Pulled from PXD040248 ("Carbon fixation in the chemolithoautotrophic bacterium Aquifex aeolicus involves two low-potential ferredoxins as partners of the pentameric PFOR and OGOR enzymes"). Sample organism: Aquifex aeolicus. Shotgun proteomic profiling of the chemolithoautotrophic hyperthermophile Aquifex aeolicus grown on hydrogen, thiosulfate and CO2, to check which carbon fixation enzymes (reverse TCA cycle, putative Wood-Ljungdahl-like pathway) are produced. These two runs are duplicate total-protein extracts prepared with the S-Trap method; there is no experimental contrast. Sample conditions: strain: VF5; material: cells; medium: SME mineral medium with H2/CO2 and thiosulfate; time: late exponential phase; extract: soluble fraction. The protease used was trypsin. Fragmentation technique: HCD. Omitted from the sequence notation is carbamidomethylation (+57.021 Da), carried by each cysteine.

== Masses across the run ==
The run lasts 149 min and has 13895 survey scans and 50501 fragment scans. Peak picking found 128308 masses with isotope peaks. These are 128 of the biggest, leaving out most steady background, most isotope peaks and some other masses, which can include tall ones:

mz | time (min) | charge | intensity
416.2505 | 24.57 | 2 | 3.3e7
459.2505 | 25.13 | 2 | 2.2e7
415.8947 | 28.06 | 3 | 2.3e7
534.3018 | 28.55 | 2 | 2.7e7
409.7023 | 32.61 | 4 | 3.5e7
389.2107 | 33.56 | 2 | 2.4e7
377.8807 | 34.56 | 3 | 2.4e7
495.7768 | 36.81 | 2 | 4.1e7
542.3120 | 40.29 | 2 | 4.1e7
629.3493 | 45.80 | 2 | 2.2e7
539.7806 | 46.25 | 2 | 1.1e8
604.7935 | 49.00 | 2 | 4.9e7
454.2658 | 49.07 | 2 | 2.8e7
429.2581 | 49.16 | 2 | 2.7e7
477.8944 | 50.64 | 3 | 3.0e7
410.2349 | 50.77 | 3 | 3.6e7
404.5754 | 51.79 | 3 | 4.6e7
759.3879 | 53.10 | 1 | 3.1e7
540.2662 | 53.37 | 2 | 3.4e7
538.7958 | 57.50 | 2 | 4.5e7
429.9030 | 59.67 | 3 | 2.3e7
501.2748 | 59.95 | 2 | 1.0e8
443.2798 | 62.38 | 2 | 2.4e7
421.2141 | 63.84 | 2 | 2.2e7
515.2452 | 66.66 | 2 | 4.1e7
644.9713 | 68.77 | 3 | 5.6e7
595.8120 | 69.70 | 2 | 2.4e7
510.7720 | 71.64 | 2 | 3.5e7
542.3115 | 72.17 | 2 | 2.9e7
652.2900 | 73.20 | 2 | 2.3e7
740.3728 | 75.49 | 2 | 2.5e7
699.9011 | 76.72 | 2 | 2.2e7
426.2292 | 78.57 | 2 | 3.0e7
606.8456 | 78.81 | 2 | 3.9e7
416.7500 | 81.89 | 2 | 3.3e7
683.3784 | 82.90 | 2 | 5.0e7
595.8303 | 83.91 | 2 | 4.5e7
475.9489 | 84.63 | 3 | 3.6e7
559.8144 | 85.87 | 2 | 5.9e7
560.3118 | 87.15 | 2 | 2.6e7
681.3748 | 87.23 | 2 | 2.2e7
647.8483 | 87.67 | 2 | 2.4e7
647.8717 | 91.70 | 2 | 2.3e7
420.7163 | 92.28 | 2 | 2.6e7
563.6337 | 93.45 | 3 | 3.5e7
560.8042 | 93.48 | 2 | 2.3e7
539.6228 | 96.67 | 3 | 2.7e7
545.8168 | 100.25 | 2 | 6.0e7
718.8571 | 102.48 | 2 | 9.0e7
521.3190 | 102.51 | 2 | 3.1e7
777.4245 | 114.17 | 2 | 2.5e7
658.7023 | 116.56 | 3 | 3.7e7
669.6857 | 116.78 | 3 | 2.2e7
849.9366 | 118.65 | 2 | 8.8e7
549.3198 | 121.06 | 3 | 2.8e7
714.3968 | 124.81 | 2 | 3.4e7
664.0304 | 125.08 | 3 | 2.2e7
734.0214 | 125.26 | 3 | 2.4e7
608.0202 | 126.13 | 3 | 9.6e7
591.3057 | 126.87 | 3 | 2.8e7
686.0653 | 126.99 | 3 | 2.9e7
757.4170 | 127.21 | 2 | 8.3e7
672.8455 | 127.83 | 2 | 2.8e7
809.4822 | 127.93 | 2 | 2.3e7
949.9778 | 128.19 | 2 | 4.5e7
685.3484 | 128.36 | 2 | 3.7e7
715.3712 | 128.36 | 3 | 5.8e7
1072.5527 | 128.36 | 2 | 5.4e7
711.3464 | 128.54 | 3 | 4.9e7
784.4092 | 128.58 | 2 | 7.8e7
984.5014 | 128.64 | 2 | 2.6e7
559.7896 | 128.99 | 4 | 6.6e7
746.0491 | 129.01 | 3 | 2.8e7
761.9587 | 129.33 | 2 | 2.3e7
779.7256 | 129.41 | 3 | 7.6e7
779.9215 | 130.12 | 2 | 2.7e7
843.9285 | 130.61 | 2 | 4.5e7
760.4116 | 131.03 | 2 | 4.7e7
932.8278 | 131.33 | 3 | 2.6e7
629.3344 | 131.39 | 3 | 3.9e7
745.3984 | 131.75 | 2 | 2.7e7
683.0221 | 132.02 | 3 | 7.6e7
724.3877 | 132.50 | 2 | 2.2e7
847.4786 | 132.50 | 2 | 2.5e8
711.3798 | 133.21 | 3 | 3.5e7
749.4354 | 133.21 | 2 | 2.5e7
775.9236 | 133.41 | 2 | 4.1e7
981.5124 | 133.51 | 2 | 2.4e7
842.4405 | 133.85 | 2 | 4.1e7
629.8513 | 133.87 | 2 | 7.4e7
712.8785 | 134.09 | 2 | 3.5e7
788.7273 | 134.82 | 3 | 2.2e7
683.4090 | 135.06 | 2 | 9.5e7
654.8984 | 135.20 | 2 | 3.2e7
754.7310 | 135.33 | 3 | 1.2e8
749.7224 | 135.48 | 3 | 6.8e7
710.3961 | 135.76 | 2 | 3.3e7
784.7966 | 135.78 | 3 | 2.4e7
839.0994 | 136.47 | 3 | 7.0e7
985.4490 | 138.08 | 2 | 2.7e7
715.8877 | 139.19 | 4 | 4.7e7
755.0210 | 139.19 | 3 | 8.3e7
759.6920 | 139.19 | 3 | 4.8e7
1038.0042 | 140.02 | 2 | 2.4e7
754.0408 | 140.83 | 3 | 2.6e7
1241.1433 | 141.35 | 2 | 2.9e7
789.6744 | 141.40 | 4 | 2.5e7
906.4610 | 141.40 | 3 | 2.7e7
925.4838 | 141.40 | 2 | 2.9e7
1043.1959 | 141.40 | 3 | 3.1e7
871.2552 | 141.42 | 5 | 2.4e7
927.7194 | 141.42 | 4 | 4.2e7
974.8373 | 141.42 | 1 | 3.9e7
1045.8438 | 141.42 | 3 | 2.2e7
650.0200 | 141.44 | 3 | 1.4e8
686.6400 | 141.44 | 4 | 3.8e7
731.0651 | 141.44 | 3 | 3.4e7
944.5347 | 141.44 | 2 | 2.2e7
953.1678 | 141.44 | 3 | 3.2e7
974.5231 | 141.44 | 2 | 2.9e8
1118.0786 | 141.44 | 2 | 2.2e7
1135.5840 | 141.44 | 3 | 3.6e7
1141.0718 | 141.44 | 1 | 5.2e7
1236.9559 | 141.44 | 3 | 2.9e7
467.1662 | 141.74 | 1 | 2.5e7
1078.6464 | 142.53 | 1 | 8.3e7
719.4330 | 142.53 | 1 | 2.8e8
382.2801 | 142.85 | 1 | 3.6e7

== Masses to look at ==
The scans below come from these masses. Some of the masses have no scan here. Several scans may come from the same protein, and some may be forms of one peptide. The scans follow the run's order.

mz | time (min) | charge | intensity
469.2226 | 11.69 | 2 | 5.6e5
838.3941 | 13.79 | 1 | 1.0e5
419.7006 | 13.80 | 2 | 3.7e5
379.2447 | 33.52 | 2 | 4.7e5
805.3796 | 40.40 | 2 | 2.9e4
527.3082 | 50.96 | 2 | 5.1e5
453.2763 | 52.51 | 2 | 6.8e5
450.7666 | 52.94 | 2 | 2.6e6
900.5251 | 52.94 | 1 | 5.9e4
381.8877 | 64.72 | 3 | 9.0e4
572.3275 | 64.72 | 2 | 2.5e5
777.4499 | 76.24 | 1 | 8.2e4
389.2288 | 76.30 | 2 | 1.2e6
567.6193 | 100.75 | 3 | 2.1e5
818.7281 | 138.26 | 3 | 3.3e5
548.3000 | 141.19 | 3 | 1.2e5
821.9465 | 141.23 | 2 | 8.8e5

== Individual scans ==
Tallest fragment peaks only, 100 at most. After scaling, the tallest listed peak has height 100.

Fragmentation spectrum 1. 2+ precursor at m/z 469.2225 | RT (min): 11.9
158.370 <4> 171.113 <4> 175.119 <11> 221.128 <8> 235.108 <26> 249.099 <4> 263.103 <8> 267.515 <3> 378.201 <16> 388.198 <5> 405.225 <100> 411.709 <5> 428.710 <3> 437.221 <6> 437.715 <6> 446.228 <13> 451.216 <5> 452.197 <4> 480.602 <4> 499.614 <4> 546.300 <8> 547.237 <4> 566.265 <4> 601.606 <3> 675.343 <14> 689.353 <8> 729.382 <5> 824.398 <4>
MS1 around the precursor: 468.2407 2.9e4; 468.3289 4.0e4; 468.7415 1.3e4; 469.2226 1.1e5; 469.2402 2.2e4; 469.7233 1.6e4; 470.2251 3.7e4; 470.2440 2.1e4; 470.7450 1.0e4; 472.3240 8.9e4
Candidates:
1. DFENERK | likely, 70%
Peak assignments: 235.108 [a(2)], 263.103 [b(2)], 411.709 [y(6)^2], 546.300 [y(4)], 675.343 [y(5)]

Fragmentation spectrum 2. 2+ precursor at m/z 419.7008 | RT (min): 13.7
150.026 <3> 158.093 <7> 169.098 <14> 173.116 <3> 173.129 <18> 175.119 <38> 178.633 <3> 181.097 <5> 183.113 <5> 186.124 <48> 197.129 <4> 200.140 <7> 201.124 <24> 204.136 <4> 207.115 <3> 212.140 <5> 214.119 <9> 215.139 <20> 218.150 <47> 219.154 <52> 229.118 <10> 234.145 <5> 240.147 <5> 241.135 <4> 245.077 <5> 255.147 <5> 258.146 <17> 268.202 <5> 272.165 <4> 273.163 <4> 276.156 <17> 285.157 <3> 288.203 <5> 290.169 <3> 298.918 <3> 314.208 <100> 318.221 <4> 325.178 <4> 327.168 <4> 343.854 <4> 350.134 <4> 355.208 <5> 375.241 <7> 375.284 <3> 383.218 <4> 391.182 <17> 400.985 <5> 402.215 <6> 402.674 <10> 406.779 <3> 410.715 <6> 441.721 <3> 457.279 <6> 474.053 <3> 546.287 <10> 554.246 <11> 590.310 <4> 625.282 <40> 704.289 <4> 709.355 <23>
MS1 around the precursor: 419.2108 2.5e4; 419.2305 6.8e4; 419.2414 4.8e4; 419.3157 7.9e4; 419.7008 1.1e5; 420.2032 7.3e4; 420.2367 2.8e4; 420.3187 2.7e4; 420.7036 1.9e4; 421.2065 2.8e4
Candidates:
1. NVAYDEK | very likely, 95%
Peak assignments: 186.124 [a(2)], 214.119 [b(2)], 258.146 [y(2)-H2O], 276.156 [y(2)], 285.157 [b(3)], 350.134 [AYD internal], 391.182 [y(3)], 554.246 [y(4)], 625.282 [y(5)]

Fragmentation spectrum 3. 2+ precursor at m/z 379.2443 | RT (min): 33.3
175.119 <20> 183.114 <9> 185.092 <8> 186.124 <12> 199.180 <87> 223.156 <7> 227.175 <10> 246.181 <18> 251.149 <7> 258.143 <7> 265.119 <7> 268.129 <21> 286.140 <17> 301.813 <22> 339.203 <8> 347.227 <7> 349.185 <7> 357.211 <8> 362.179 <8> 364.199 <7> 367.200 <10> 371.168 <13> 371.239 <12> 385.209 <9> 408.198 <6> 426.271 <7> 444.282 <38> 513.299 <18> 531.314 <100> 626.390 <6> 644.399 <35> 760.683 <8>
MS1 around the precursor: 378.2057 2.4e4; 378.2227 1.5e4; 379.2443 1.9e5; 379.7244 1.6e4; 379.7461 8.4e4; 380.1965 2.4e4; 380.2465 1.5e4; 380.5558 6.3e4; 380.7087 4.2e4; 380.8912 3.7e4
Candidates:
1. IISPTVK | near certain, 99%
Peak assignments: 185.092 [SP internal], 199.180 [a(2)], 227.175 [b(2)], 246.181 [y(2)], 268.129 [SPT-H2O internal], 286.140 [SPT internal], 347.227 [y(3)], 385.209 [SPTV internal], 426.271 [y(4)-H2O], 444.282 [y(4)], 513.299 [y(5)-H2O], 531.314 [y(5)], 626.390 [y(6)-H2O], 644.399 [y(6)]

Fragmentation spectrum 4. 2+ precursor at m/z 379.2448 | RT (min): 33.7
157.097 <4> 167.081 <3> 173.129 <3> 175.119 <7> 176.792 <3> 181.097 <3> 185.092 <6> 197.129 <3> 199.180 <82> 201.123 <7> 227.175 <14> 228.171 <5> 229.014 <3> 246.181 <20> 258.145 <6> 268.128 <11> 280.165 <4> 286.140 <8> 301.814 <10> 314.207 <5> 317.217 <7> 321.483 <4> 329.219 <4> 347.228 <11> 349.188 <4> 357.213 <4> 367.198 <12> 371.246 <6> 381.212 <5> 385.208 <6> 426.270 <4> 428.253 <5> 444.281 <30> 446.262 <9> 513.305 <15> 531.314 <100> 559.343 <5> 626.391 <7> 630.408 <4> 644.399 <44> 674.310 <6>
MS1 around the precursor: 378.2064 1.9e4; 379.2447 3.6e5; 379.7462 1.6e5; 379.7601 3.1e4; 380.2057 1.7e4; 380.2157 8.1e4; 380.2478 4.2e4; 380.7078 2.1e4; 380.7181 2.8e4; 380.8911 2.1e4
Same precursor as scan 3 and at about the same time. Shared peaks include scan 3's b(2), y(2), y(3), y(4), y(5) and y(6).
Candidates:
1. IISPTVK | near certain, 99%
Peak assignments: 157.097 [SP-CO internal], 167.081 [SP-H2O internal], 173.129 [IS-CO internal], 185.092 [SP internal], 199.180 [a(2)], 201.123 [IS internal], 227.175 [b(2)], 228.171 [y(2)-H2O], 246.181 [y(2)], 268.128 [SPT-H2O internal], 286.140 [SPT internal], 314.207 [b(3)], 329.219 [y(3)-H2O], 347.228 [y(3)], 385.208 [SPTV internal], 426.270 [y(4)-H2O], 444.281 [y(4)], 513.305 [y(5)-H2O], 531.314 [y(5)], 626.391 [y(6)-H2O], 644.399 [y(6)]

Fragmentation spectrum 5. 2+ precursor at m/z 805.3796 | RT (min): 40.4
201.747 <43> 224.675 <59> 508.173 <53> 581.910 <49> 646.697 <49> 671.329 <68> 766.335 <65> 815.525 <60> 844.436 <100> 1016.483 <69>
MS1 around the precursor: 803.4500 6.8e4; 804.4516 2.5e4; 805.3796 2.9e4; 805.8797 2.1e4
Candidates:
1. GYHHVGDPWKEER | toss-up, 60%
Peak assignments: 766.335 [b(7)], 844.436 [y(6)], 1016.483 [y(8)]

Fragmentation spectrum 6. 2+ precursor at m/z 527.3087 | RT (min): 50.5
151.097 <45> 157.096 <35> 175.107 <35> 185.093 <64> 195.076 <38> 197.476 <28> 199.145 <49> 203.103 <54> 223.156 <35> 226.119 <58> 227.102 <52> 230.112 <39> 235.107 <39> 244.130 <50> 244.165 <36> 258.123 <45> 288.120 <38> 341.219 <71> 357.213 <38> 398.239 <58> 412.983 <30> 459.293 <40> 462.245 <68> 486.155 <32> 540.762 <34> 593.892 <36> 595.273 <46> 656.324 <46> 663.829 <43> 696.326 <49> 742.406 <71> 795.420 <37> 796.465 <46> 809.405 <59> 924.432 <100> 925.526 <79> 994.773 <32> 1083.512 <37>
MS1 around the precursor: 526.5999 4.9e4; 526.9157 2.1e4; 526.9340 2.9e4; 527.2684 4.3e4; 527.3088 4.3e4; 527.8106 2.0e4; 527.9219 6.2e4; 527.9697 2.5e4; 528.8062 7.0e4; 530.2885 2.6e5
Candidates:
1. KEVIWGPPK | near certain, 99%
Peak assignments: 244.165 [y(2)], 341.219 [y(3)], 357.213 [b(3)], 398.239 [y(4)], 796.465 [y(7)]

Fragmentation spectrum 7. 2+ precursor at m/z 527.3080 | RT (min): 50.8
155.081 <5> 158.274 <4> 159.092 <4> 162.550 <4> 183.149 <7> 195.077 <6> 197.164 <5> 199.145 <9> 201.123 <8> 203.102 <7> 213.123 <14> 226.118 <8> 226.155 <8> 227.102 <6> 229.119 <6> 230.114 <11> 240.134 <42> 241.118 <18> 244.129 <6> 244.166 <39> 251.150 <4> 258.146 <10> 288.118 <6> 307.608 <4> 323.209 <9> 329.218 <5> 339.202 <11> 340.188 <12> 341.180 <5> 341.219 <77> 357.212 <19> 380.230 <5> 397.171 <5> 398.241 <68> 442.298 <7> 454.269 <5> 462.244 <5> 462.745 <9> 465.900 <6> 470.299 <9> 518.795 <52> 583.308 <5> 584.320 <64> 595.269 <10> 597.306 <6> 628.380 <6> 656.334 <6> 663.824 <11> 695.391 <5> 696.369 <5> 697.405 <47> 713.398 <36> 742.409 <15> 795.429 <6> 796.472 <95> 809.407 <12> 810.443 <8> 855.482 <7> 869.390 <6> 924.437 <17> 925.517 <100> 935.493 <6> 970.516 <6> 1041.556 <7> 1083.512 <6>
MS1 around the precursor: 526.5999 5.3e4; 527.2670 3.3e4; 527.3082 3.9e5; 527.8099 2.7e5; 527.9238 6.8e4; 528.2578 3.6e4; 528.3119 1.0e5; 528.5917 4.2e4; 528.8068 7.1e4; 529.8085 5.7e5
The same precursor as scan 6 and at about the same time. The peaks in common include that scan's b(3), y(2), y(3), y(4) and y(7).
Candidates:
1. KEVIWGPPK | near certain, 99%
Peak assignments: 155.081 [GP internal], 159.092 [Imm-W], 201.123 [EV-CO internal], 226.155 [y(2)-H2O], 229.119 [EV internal], 240.134 [b(2)-H2O], 241.118 [b(2)-NH3], 244.166 [y(2)], 258.146 [b(2)], 323.209 [y(3)-H2O], 329.218 [a(3)], 339.202 [b(3)-H2O], 340.188 [b(3)-NH3], 341.219 [y(3)], 357.212 [b(3)], 380.230 [y(4)-H2O], 398.241 [y(4)], 470.299 [b(4)], 518.795 [p-NH3^2], 584.320 [y(5)], 695.391 [b(6)-H2O], 696.369 [b(6)-NH3], 697.405 [y(6)], 713.398 [b(6)], 796.472 [y(7)], 810.443 [b(7)], 925.517 [y(8)]

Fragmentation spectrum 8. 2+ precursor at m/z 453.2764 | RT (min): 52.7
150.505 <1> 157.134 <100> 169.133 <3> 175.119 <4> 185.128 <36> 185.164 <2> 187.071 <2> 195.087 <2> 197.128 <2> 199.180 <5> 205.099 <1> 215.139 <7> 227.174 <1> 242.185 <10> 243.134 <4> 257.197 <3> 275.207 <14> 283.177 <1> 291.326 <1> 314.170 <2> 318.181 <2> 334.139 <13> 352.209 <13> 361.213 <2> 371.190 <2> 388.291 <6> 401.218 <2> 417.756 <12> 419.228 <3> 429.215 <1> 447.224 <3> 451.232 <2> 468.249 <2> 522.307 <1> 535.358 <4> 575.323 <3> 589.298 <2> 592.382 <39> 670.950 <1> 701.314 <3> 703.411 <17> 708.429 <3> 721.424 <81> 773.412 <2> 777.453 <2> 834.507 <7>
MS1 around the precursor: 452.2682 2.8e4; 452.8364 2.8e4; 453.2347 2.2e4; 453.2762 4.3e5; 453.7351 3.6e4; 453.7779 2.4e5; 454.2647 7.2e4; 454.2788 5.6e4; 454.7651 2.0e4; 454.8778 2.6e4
Candidates:
1. ALEGFLKK | near certain, 99%
Peak assignments: 157.134 [a(2)], 185.128 [b(2)], 187.071 [EG internal], 215.139 [LE-CO internal], 242.185 [LK internal], 243.134 [LE internal], 257.197 [y(2)-H2O], 275.207 [y(2)], 314.170 [b(3)], 318.181 [GFL internal], 334.139 [EGF internal], 352.209 [y(6)-H2O^2], 361.213 [y(6)^2], 371.190 [b(4)], 388.291 [y(3)], 417.756 [y(7)^2], 447.224 [LEGF internal], 535.358 [y(4)], 592.382 [y(5)], 703.411 [y(6)-H2O], 721.424 [y(6)], 834.507 [y(7)]

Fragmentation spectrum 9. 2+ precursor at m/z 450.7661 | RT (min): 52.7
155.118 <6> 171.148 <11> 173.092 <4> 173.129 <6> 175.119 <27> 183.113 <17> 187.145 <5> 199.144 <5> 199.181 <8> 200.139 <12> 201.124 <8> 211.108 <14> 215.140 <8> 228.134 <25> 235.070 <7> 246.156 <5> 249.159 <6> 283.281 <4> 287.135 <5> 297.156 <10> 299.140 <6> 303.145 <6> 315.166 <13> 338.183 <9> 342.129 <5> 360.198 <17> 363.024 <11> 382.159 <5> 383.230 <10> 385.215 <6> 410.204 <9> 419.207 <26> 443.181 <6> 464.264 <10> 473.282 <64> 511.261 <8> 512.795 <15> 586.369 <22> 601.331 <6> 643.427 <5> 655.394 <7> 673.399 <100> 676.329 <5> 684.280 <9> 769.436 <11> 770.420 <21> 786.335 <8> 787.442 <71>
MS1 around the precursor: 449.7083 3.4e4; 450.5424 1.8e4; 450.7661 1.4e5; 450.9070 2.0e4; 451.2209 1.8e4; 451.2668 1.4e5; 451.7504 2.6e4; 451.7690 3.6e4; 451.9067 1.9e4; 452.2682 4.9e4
Candidates:
1. INSLLNAR | near certain, 99%
Peak assignments: 173.129 [SL-CO internal], 175.119 [y(1)], 183.113 [SL-H2O internal], 200.139 [a(2)], 201.124 [SL internal], 211.108 [b(2)-NH3], 228.134 [b(2)], 246.156 [y(2)], 297.156 [b(3)-H2O], 315.166 [b(3)], 360.198 [y(3)], 385.215 [y(7)-H2O^2], 473.282 [y(4)], 586.369 [y(5)], 655.394 [y(6)-H2O], 673.399 [y(6)], 769.436 [y(7)-H2O], 770.420 [y(7)-NH3], 787.442 [y(7)]

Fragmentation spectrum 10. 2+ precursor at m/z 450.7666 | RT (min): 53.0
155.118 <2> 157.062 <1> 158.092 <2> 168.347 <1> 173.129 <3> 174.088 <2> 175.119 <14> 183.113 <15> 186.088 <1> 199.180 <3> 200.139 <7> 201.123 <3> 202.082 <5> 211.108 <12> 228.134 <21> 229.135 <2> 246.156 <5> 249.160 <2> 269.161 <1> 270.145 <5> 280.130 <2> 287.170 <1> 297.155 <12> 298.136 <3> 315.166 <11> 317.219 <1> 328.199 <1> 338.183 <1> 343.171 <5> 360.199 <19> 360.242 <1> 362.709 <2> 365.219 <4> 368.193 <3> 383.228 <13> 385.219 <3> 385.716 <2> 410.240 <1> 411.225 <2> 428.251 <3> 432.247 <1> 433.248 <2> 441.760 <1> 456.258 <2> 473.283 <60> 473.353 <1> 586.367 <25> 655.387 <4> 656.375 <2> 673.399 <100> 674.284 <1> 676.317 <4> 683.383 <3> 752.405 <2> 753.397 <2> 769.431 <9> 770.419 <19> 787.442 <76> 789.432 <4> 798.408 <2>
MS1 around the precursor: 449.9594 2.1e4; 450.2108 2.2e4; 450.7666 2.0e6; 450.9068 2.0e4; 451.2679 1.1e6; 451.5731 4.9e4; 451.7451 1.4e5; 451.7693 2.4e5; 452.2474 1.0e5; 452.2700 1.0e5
The same precursor as scan 9 and at about the same time. The peaks in common include scan 9's b(3), y(1), y(2), y(3), y(4), y(5), y(6) and y(7).
Candidates:
1. INSLLNAR | near certain, 99%
Peak assignments: 158.092 [y(1)-NH3], 173.129 [SL-CO internal], 174.088 [NS-CO internal], 175.119 [y(1)], 183.113 [SL-H2O internal], 186.088 [NA internal], 200.139 [a(2)], 201.123 [SL internal], 202.082 [NS internal], 211.108 [b(2)-NH3], 228.134 [b(2)], 246.156 [y(2)], 287.170 [a(3)], 297.155 [b(3)-H2O], 298.136 [b(3)-NH3], 315.166 [b(3)], 328.199 [y(6)-H2O^2], 343.171 [y(3)-NH3], 360.199 [y(3)], 385.219 [y(7)-H2O^2], 385.716 [y(7)-NH3^2], 410.240 [b(4)-H2O], 411.225 [b(4)-NH3], 428.251 [b(4)], 441.760 [p-H2O^2], 456.258 [y(4)-NH3], 473.283 [y(4)], 586.367 [y(5)], 656.375 [y(6)-NH3], 673.399 [y(6)], 769.431 [y(7)-H2O], 770.419 [y(7)-NH3], 787.442 [y(7)]

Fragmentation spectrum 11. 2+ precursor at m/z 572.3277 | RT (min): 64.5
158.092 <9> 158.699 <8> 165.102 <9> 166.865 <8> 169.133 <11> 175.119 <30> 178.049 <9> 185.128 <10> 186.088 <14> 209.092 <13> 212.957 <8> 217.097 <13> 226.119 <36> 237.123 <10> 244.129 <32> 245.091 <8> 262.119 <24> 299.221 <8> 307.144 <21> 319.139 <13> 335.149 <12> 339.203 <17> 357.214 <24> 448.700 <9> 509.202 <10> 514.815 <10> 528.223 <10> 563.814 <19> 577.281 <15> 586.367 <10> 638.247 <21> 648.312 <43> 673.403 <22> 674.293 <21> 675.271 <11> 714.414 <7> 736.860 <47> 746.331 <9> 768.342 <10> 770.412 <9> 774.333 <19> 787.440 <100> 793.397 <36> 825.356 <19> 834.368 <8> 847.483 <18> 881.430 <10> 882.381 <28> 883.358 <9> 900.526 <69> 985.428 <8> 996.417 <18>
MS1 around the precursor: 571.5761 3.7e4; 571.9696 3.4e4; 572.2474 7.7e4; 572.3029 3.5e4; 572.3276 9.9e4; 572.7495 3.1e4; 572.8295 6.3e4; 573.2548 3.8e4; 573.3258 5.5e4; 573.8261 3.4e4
Against scan 10, the neutral mass is about 243.12 Da heavier. The peaks in common include that scan's y(1), y(5), y(6) and y(7).
Candidates:
1. DKINSLLNAR | near certain, 99%
Peak assignments: 158.092 [y(1)-NH3], 175.119 [y(1)], 226.119 [b(2)-H2O], 244.129 [b(2)], 339.203 [b(3)-H2O], 357.214 [b(3)], 514.815 [y(9)^2], 563.814 [p-NH3^2], 586.367 [y(5)], 673.403 [y(6)], 770.412 [y(7)-NH3], 787.440 [y(7)], 900.526 [y(8)]

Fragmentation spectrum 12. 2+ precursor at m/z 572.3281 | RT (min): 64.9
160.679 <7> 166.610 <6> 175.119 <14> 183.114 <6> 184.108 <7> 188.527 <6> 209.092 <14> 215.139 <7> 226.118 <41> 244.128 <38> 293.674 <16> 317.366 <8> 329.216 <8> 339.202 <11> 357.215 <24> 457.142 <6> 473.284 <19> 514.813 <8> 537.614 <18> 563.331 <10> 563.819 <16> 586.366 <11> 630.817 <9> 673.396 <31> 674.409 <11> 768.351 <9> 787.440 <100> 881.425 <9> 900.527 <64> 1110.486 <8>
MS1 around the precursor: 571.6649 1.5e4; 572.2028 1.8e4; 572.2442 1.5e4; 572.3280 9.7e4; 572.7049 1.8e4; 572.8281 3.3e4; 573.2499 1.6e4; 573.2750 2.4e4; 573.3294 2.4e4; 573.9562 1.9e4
The same precursor as scan 11 and at about the same time. Recurring here: scan 11's b(2), b(3), y(1), y(5), y(6), y(7), y(8) and y(9)^2.
Candidates:
1. DKINSLLNAR | near certain, 99%
Peak assignments: 175.119 [y(1)], 226.118 [b(2)-H2O], 244.128 [b(2)], 329.216 [a(3)], 339.202 [b(3)-H2O], 357.215 [b(3)], 473.284 [y(4)], 514.813 [y(9)^2], 563.331 [p-H2O^2], 563.819 [p-NH3^2], 586.366 [y(5)], 673.396 [y(6)], 787.440 [y(7)], 900.527 [y(8)]

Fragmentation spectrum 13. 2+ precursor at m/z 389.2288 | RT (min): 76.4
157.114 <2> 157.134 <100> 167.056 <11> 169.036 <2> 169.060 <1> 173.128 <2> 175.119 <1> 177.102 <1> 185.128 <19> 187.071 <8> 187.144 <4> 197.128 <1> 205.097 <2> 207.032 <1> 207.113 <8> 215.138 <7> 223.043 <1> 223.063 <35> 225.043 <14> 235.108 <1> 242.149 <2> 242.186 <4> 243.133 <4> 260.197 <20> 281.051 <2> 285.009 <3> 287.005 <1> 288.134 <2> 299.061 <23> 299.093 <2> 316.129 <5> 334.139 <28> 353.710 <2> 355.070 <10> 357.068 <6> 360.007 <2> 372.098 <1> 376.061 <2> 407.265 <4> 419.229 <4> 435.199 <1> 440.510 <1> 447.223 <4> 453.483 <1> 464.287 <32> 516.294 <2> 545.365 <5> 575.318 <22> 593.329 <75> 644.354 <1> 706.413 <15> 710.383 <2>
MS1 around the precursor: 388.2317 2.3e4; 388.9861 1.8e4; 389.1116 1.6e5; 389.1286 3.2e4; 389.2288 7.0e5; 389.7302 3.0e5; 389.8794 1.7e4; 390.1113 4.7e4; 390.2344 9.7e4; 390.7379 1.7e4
Compared with scan 8, this peptide measures about 128.10 Da lighter. The peaks in common include that scan's b(2). Moved by the same mass: scan 8's y(3) to 260.197 (y(2) here), y(4) to 407.265 (y(3) here), y(5) to 464.287 (y(4) here), y(6) to 593.329 (y(5) here), y(7) to 706.413 (y(6) here).
Candidates:
1. ALEGFLK | near certain, 99%
Peak assignments: 157.134 [a(2)], 169.060 [EG-H2O internal], 177.102 [GF-CO internal], 185.128 [b(2)], 187.071 [EG internal], 205.097 [GF internal], 215.138 [LE-CO internal], 242.186 [y(2)-H2O], 243.133 [LE internal], 260.197 [y(2)], 316.129 [EGF-H2O internal], 334.139 [EGF internal], 353.710 [y(6)^2], 407.265 [y(3)], 447.223 [LEGF internal], 464.287 [y(4)], 575.318 [y(5)-H2O], 593.329 [y(5)], 706.413 [y(6)]

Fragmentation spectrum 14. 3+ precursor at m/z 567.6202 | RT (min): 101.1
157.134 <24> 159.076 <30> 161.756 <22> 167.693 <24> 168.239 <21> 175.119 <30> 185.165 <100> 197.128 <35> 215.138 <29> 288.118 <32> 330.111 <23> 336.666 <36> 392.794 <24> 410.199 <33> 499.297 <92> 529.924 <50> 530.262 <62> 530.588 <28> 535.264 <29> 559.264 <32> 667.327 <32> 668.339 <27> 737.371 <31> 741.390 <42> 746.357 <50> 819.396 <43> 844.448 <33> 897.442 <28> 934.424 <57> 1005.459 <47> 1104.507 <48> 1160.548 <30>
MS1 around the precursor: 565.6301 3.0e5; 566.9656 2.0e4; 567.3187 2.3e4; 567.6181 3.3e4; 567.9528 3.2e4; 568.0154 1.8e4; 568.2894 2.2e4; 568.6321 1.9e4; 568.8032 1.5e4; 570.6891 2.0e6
Candidates:
1. LPSAEVVADFHCVTR | near certain, 99%
Peak assignments: 175.119 [y(1)], 288.118 [SAE internal], 336.666 [y(5)^2], 410.199 [y(6)^2], 529.924 [y(14)^3], 530.262 [y(14)^3 13C], 535.264 [y(4)], 819.396 [y(6)], 934.424 [y(7)], 1005.459 [y(8)], 1104.507 [y(9)]

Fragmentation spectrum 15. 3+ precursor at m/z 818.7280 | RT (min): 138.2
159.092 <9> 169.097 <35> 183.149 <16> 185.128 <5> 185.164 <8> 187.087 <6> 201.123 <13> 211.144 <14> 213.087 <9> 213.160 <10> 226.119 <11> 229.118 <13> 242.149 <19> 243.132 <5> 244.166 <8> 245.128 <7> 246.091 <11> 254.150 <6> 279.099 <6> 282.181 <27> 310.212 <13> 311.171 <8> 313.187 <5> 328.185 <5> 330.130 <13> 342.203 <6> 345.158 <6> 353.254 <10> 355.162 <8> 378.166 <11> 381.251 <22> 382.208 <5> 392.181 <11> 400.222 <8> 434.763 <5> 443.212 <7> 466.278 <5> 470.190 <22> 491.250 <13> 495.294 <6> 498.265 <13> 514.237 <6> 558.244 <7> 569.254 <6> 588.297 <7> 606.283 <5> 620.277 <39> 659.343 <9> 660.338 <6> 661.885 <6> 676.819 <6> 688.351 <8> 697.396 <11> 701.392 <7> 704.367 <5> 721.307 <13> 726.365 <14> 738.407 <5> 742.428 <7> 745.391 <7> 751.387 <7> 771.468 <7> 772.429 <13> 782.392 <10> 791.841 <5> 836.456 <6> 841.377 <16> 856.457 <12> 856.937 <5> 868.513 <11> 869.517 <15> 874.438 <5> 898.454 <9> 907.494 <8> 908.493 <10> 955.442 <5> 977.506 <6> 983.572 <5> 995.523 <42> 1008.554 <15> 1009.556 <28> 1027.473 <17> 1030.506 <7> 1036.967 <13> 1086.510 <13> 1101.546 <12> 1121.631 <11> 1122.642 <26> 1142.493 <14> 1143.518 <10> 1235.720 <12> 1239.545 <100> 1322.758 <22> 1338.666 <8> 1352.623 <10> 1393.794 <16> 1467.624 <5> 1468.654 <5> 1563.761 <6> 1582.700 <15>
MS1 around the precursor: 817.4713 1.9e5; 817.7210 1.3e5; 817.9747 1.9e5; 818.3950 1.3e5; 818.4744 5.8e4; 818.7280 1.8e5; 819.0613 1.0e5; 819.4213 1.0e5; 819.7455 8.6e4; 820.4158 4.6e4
Candidates:
1. APIVYDIVDDIPDWDMEKYR at M+1 | near certain, 99%
Peak assignments: 159.092 [Imm-W], 169.097 [b(2)], 282.181 [b(3)], 310.212 [PIV internal], 328.185 [DIV internal], 330.130 [VDD internal], 353.254 [a(4)], 378.166 [VYD internal], 381.251 [b(4)], 392.181 [YDI internal], 443.212 [DIVD internal], 466.278 [y(3)], 491.250 [IVYD internal], 514.237 [y(7)^2], 620.277 [y(9)^2], 659.343 [b(6)], 676.819 [y(10)^2], 701.392 [PIVYDI internal], 726.365 [y(5)], 772.429 [b(7)], 791.841 [y(12)^2], 841.377 [y(6)], 955.442 [y(15)^2], 1027.473 [y(7)], 1036.967 [y(16)^2], 1086.510 [y(17)^2], 1101.546 [b(10)], 1142.493 [y(8)], 1239.545 [y(9)], 1352.623 [y(10)], 1582.700 [y(12)]

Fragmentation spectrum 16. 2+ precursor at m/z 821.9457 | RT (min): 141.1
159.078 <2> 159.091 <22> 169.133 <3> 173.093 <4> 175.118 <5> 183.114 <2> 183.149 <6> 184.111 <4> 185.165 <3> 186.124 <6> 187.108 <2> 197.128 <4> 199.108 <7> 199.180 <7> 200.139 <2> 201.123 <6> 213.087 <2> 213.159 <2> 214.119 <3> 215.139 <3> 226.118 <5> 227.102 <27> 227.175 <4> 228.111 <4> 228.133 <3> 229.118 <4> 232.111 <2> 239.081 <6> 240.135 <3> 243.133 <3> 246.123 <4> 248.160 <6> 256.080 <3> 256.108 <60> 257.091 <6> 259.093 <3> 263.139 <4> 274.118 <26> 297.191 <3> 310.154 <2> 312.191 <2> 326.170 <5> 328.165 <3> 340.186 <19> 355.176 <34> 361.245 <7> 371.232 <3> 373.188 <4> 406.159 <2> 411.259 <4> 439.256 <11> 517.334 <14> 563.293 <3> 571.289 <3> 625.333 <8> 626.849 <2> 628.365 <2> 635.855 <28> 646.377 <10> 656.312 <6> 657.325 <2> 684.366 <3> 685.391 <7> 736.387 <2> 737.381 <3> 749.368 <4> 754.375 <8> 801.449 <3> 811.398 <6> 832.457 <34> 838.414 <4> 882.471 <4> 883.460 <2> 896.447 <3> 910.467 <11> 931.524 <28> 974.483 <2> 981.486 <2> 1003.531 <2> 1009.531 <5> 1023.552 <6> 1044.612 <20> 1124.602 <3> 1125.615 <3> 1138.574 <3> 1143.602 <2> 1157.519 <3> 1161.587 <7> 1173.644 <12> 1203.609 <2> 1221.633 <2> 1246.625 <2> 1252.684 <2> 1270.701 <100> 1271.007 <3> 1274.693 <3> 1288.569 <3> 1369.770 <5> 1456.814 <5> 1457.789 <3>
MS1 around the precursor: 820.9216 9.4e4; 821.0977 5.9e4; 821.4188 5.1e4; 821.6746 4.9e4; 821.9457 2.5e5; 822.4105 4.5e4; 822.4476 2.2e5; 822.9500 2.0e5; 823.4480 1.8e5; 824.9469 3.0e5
Candidates:
1. WSVPEIVWEGVLTK | near certain, 99%
Peak assignments: 159.091 [Imm-W], 169.133 [VP-CO internal], 185.165 [IV-CO internal], 187.108 [SV internal], 197.128 [VP internal], 199.108 [PE-CO internal], 213.159 [IV internal], 215.139 [LT internal], 227.102 [PE internal], 243.133 [EI internal], 246.123 [a(2)], 248.160 [y(2)], 256.108 [b(2)-H2O], 274.118 [b(2)], 326.170 [VPE internal], 340.186 [PEI internal], 355.176 [b(3)-H2O], 361.245 [y(3)], 373.188 [b(3)], 439.256 [VPEI internal], 517.334 [y(5)], 625.333 [PEIVW internal], 626.849 [y(11)-H2O^2], 628.365 [y(6)-H2O], 635.855 [y(11)^2], 646.377 [y(6)], 685.391 [y(12)^2], 754.375 [PEIVWE internal], 832.457 [y(7)], 931.524 [y(8)], 1044.612 [y(9)], 1173.644 [y(10)], 1252.684 [y(11)-H2O], 1270.701 [y(11)], 1369.770 [y(12)], 1456.814 [y(13)]

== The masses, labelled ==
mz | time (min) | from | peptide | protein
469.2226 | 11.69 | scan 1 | DFENERK (uncertain) | glyS, if the peptide is right
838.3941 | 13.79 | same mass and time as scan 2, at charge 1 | NVAYDEK | glyS
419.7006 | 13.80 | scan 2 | NVAYDEK | glyS
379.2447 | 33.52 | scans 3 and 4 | IISPTVK | Oxidoreductase molybdopterin-binding domain-containing protein (O67107)
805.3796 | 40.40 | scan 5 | GYHHVGDPWKEER (uncertain) | Oxidoreductase molybdopterin-binding domain-containing protein (O67107), if the peptide is right
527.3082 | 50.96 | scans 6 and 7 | KEVIWGPPK | glyS
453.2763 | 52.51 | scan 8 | ALEGFLKK | glyS
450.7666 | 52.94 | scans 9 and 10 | INSLLNAR | glyS
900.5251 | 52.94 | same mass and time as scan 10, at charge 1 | INSLLNAR | glyS
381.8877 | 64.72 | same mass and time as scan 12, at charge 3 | DKINSLLNAR | glyS
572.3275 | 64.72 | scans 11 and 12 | DKINSLLNAR | glyS
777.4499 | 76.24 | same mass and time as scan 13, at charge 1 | ALEGFLK | glyS
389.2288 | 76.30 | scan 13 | ALEGFLK | glyS
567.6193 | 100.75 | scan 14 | LPSAEVVADFHCVTR | Oxidoreductase molybdopterin-binding domain-containing protein (O67107)
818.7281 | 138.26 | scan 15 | APIVYDIVDDIPDWDMEKYR at M+1 | Oxidoreductase molybdopterin-binding domain-containing protein (O67107)
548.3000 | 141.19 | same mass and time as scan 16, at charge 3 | WSVPEIVWEGVLTK | Oxidoreductase molybdopterin-binding domain-containing protein (O67107)
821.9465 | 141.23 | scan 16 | WSVPEIVWEGVLTK | Oxidoreductase molybdopterin-binding domain-containing protein (O67107)

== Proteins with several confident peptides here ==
- Scans 2, 6, 7, 8, 9, 10, 11, 12 and 13: 6 peptides of Glycine--tRNA ligase beta subunit (glyS, O67898). These scans cover residues 28-37, 63-78 and 84-91 of its 664 residues. Scan 1 may belong here too.
- Scans 3, 4, 14, 15 and 16: 4 peptides of Oxidoreductase molybdopterin-binding domain-containing protein (aq_979, O67107). These scans cover residues 5-11, 26-45 and 66-94 of its 200 residues. Scan 5 may belong here too.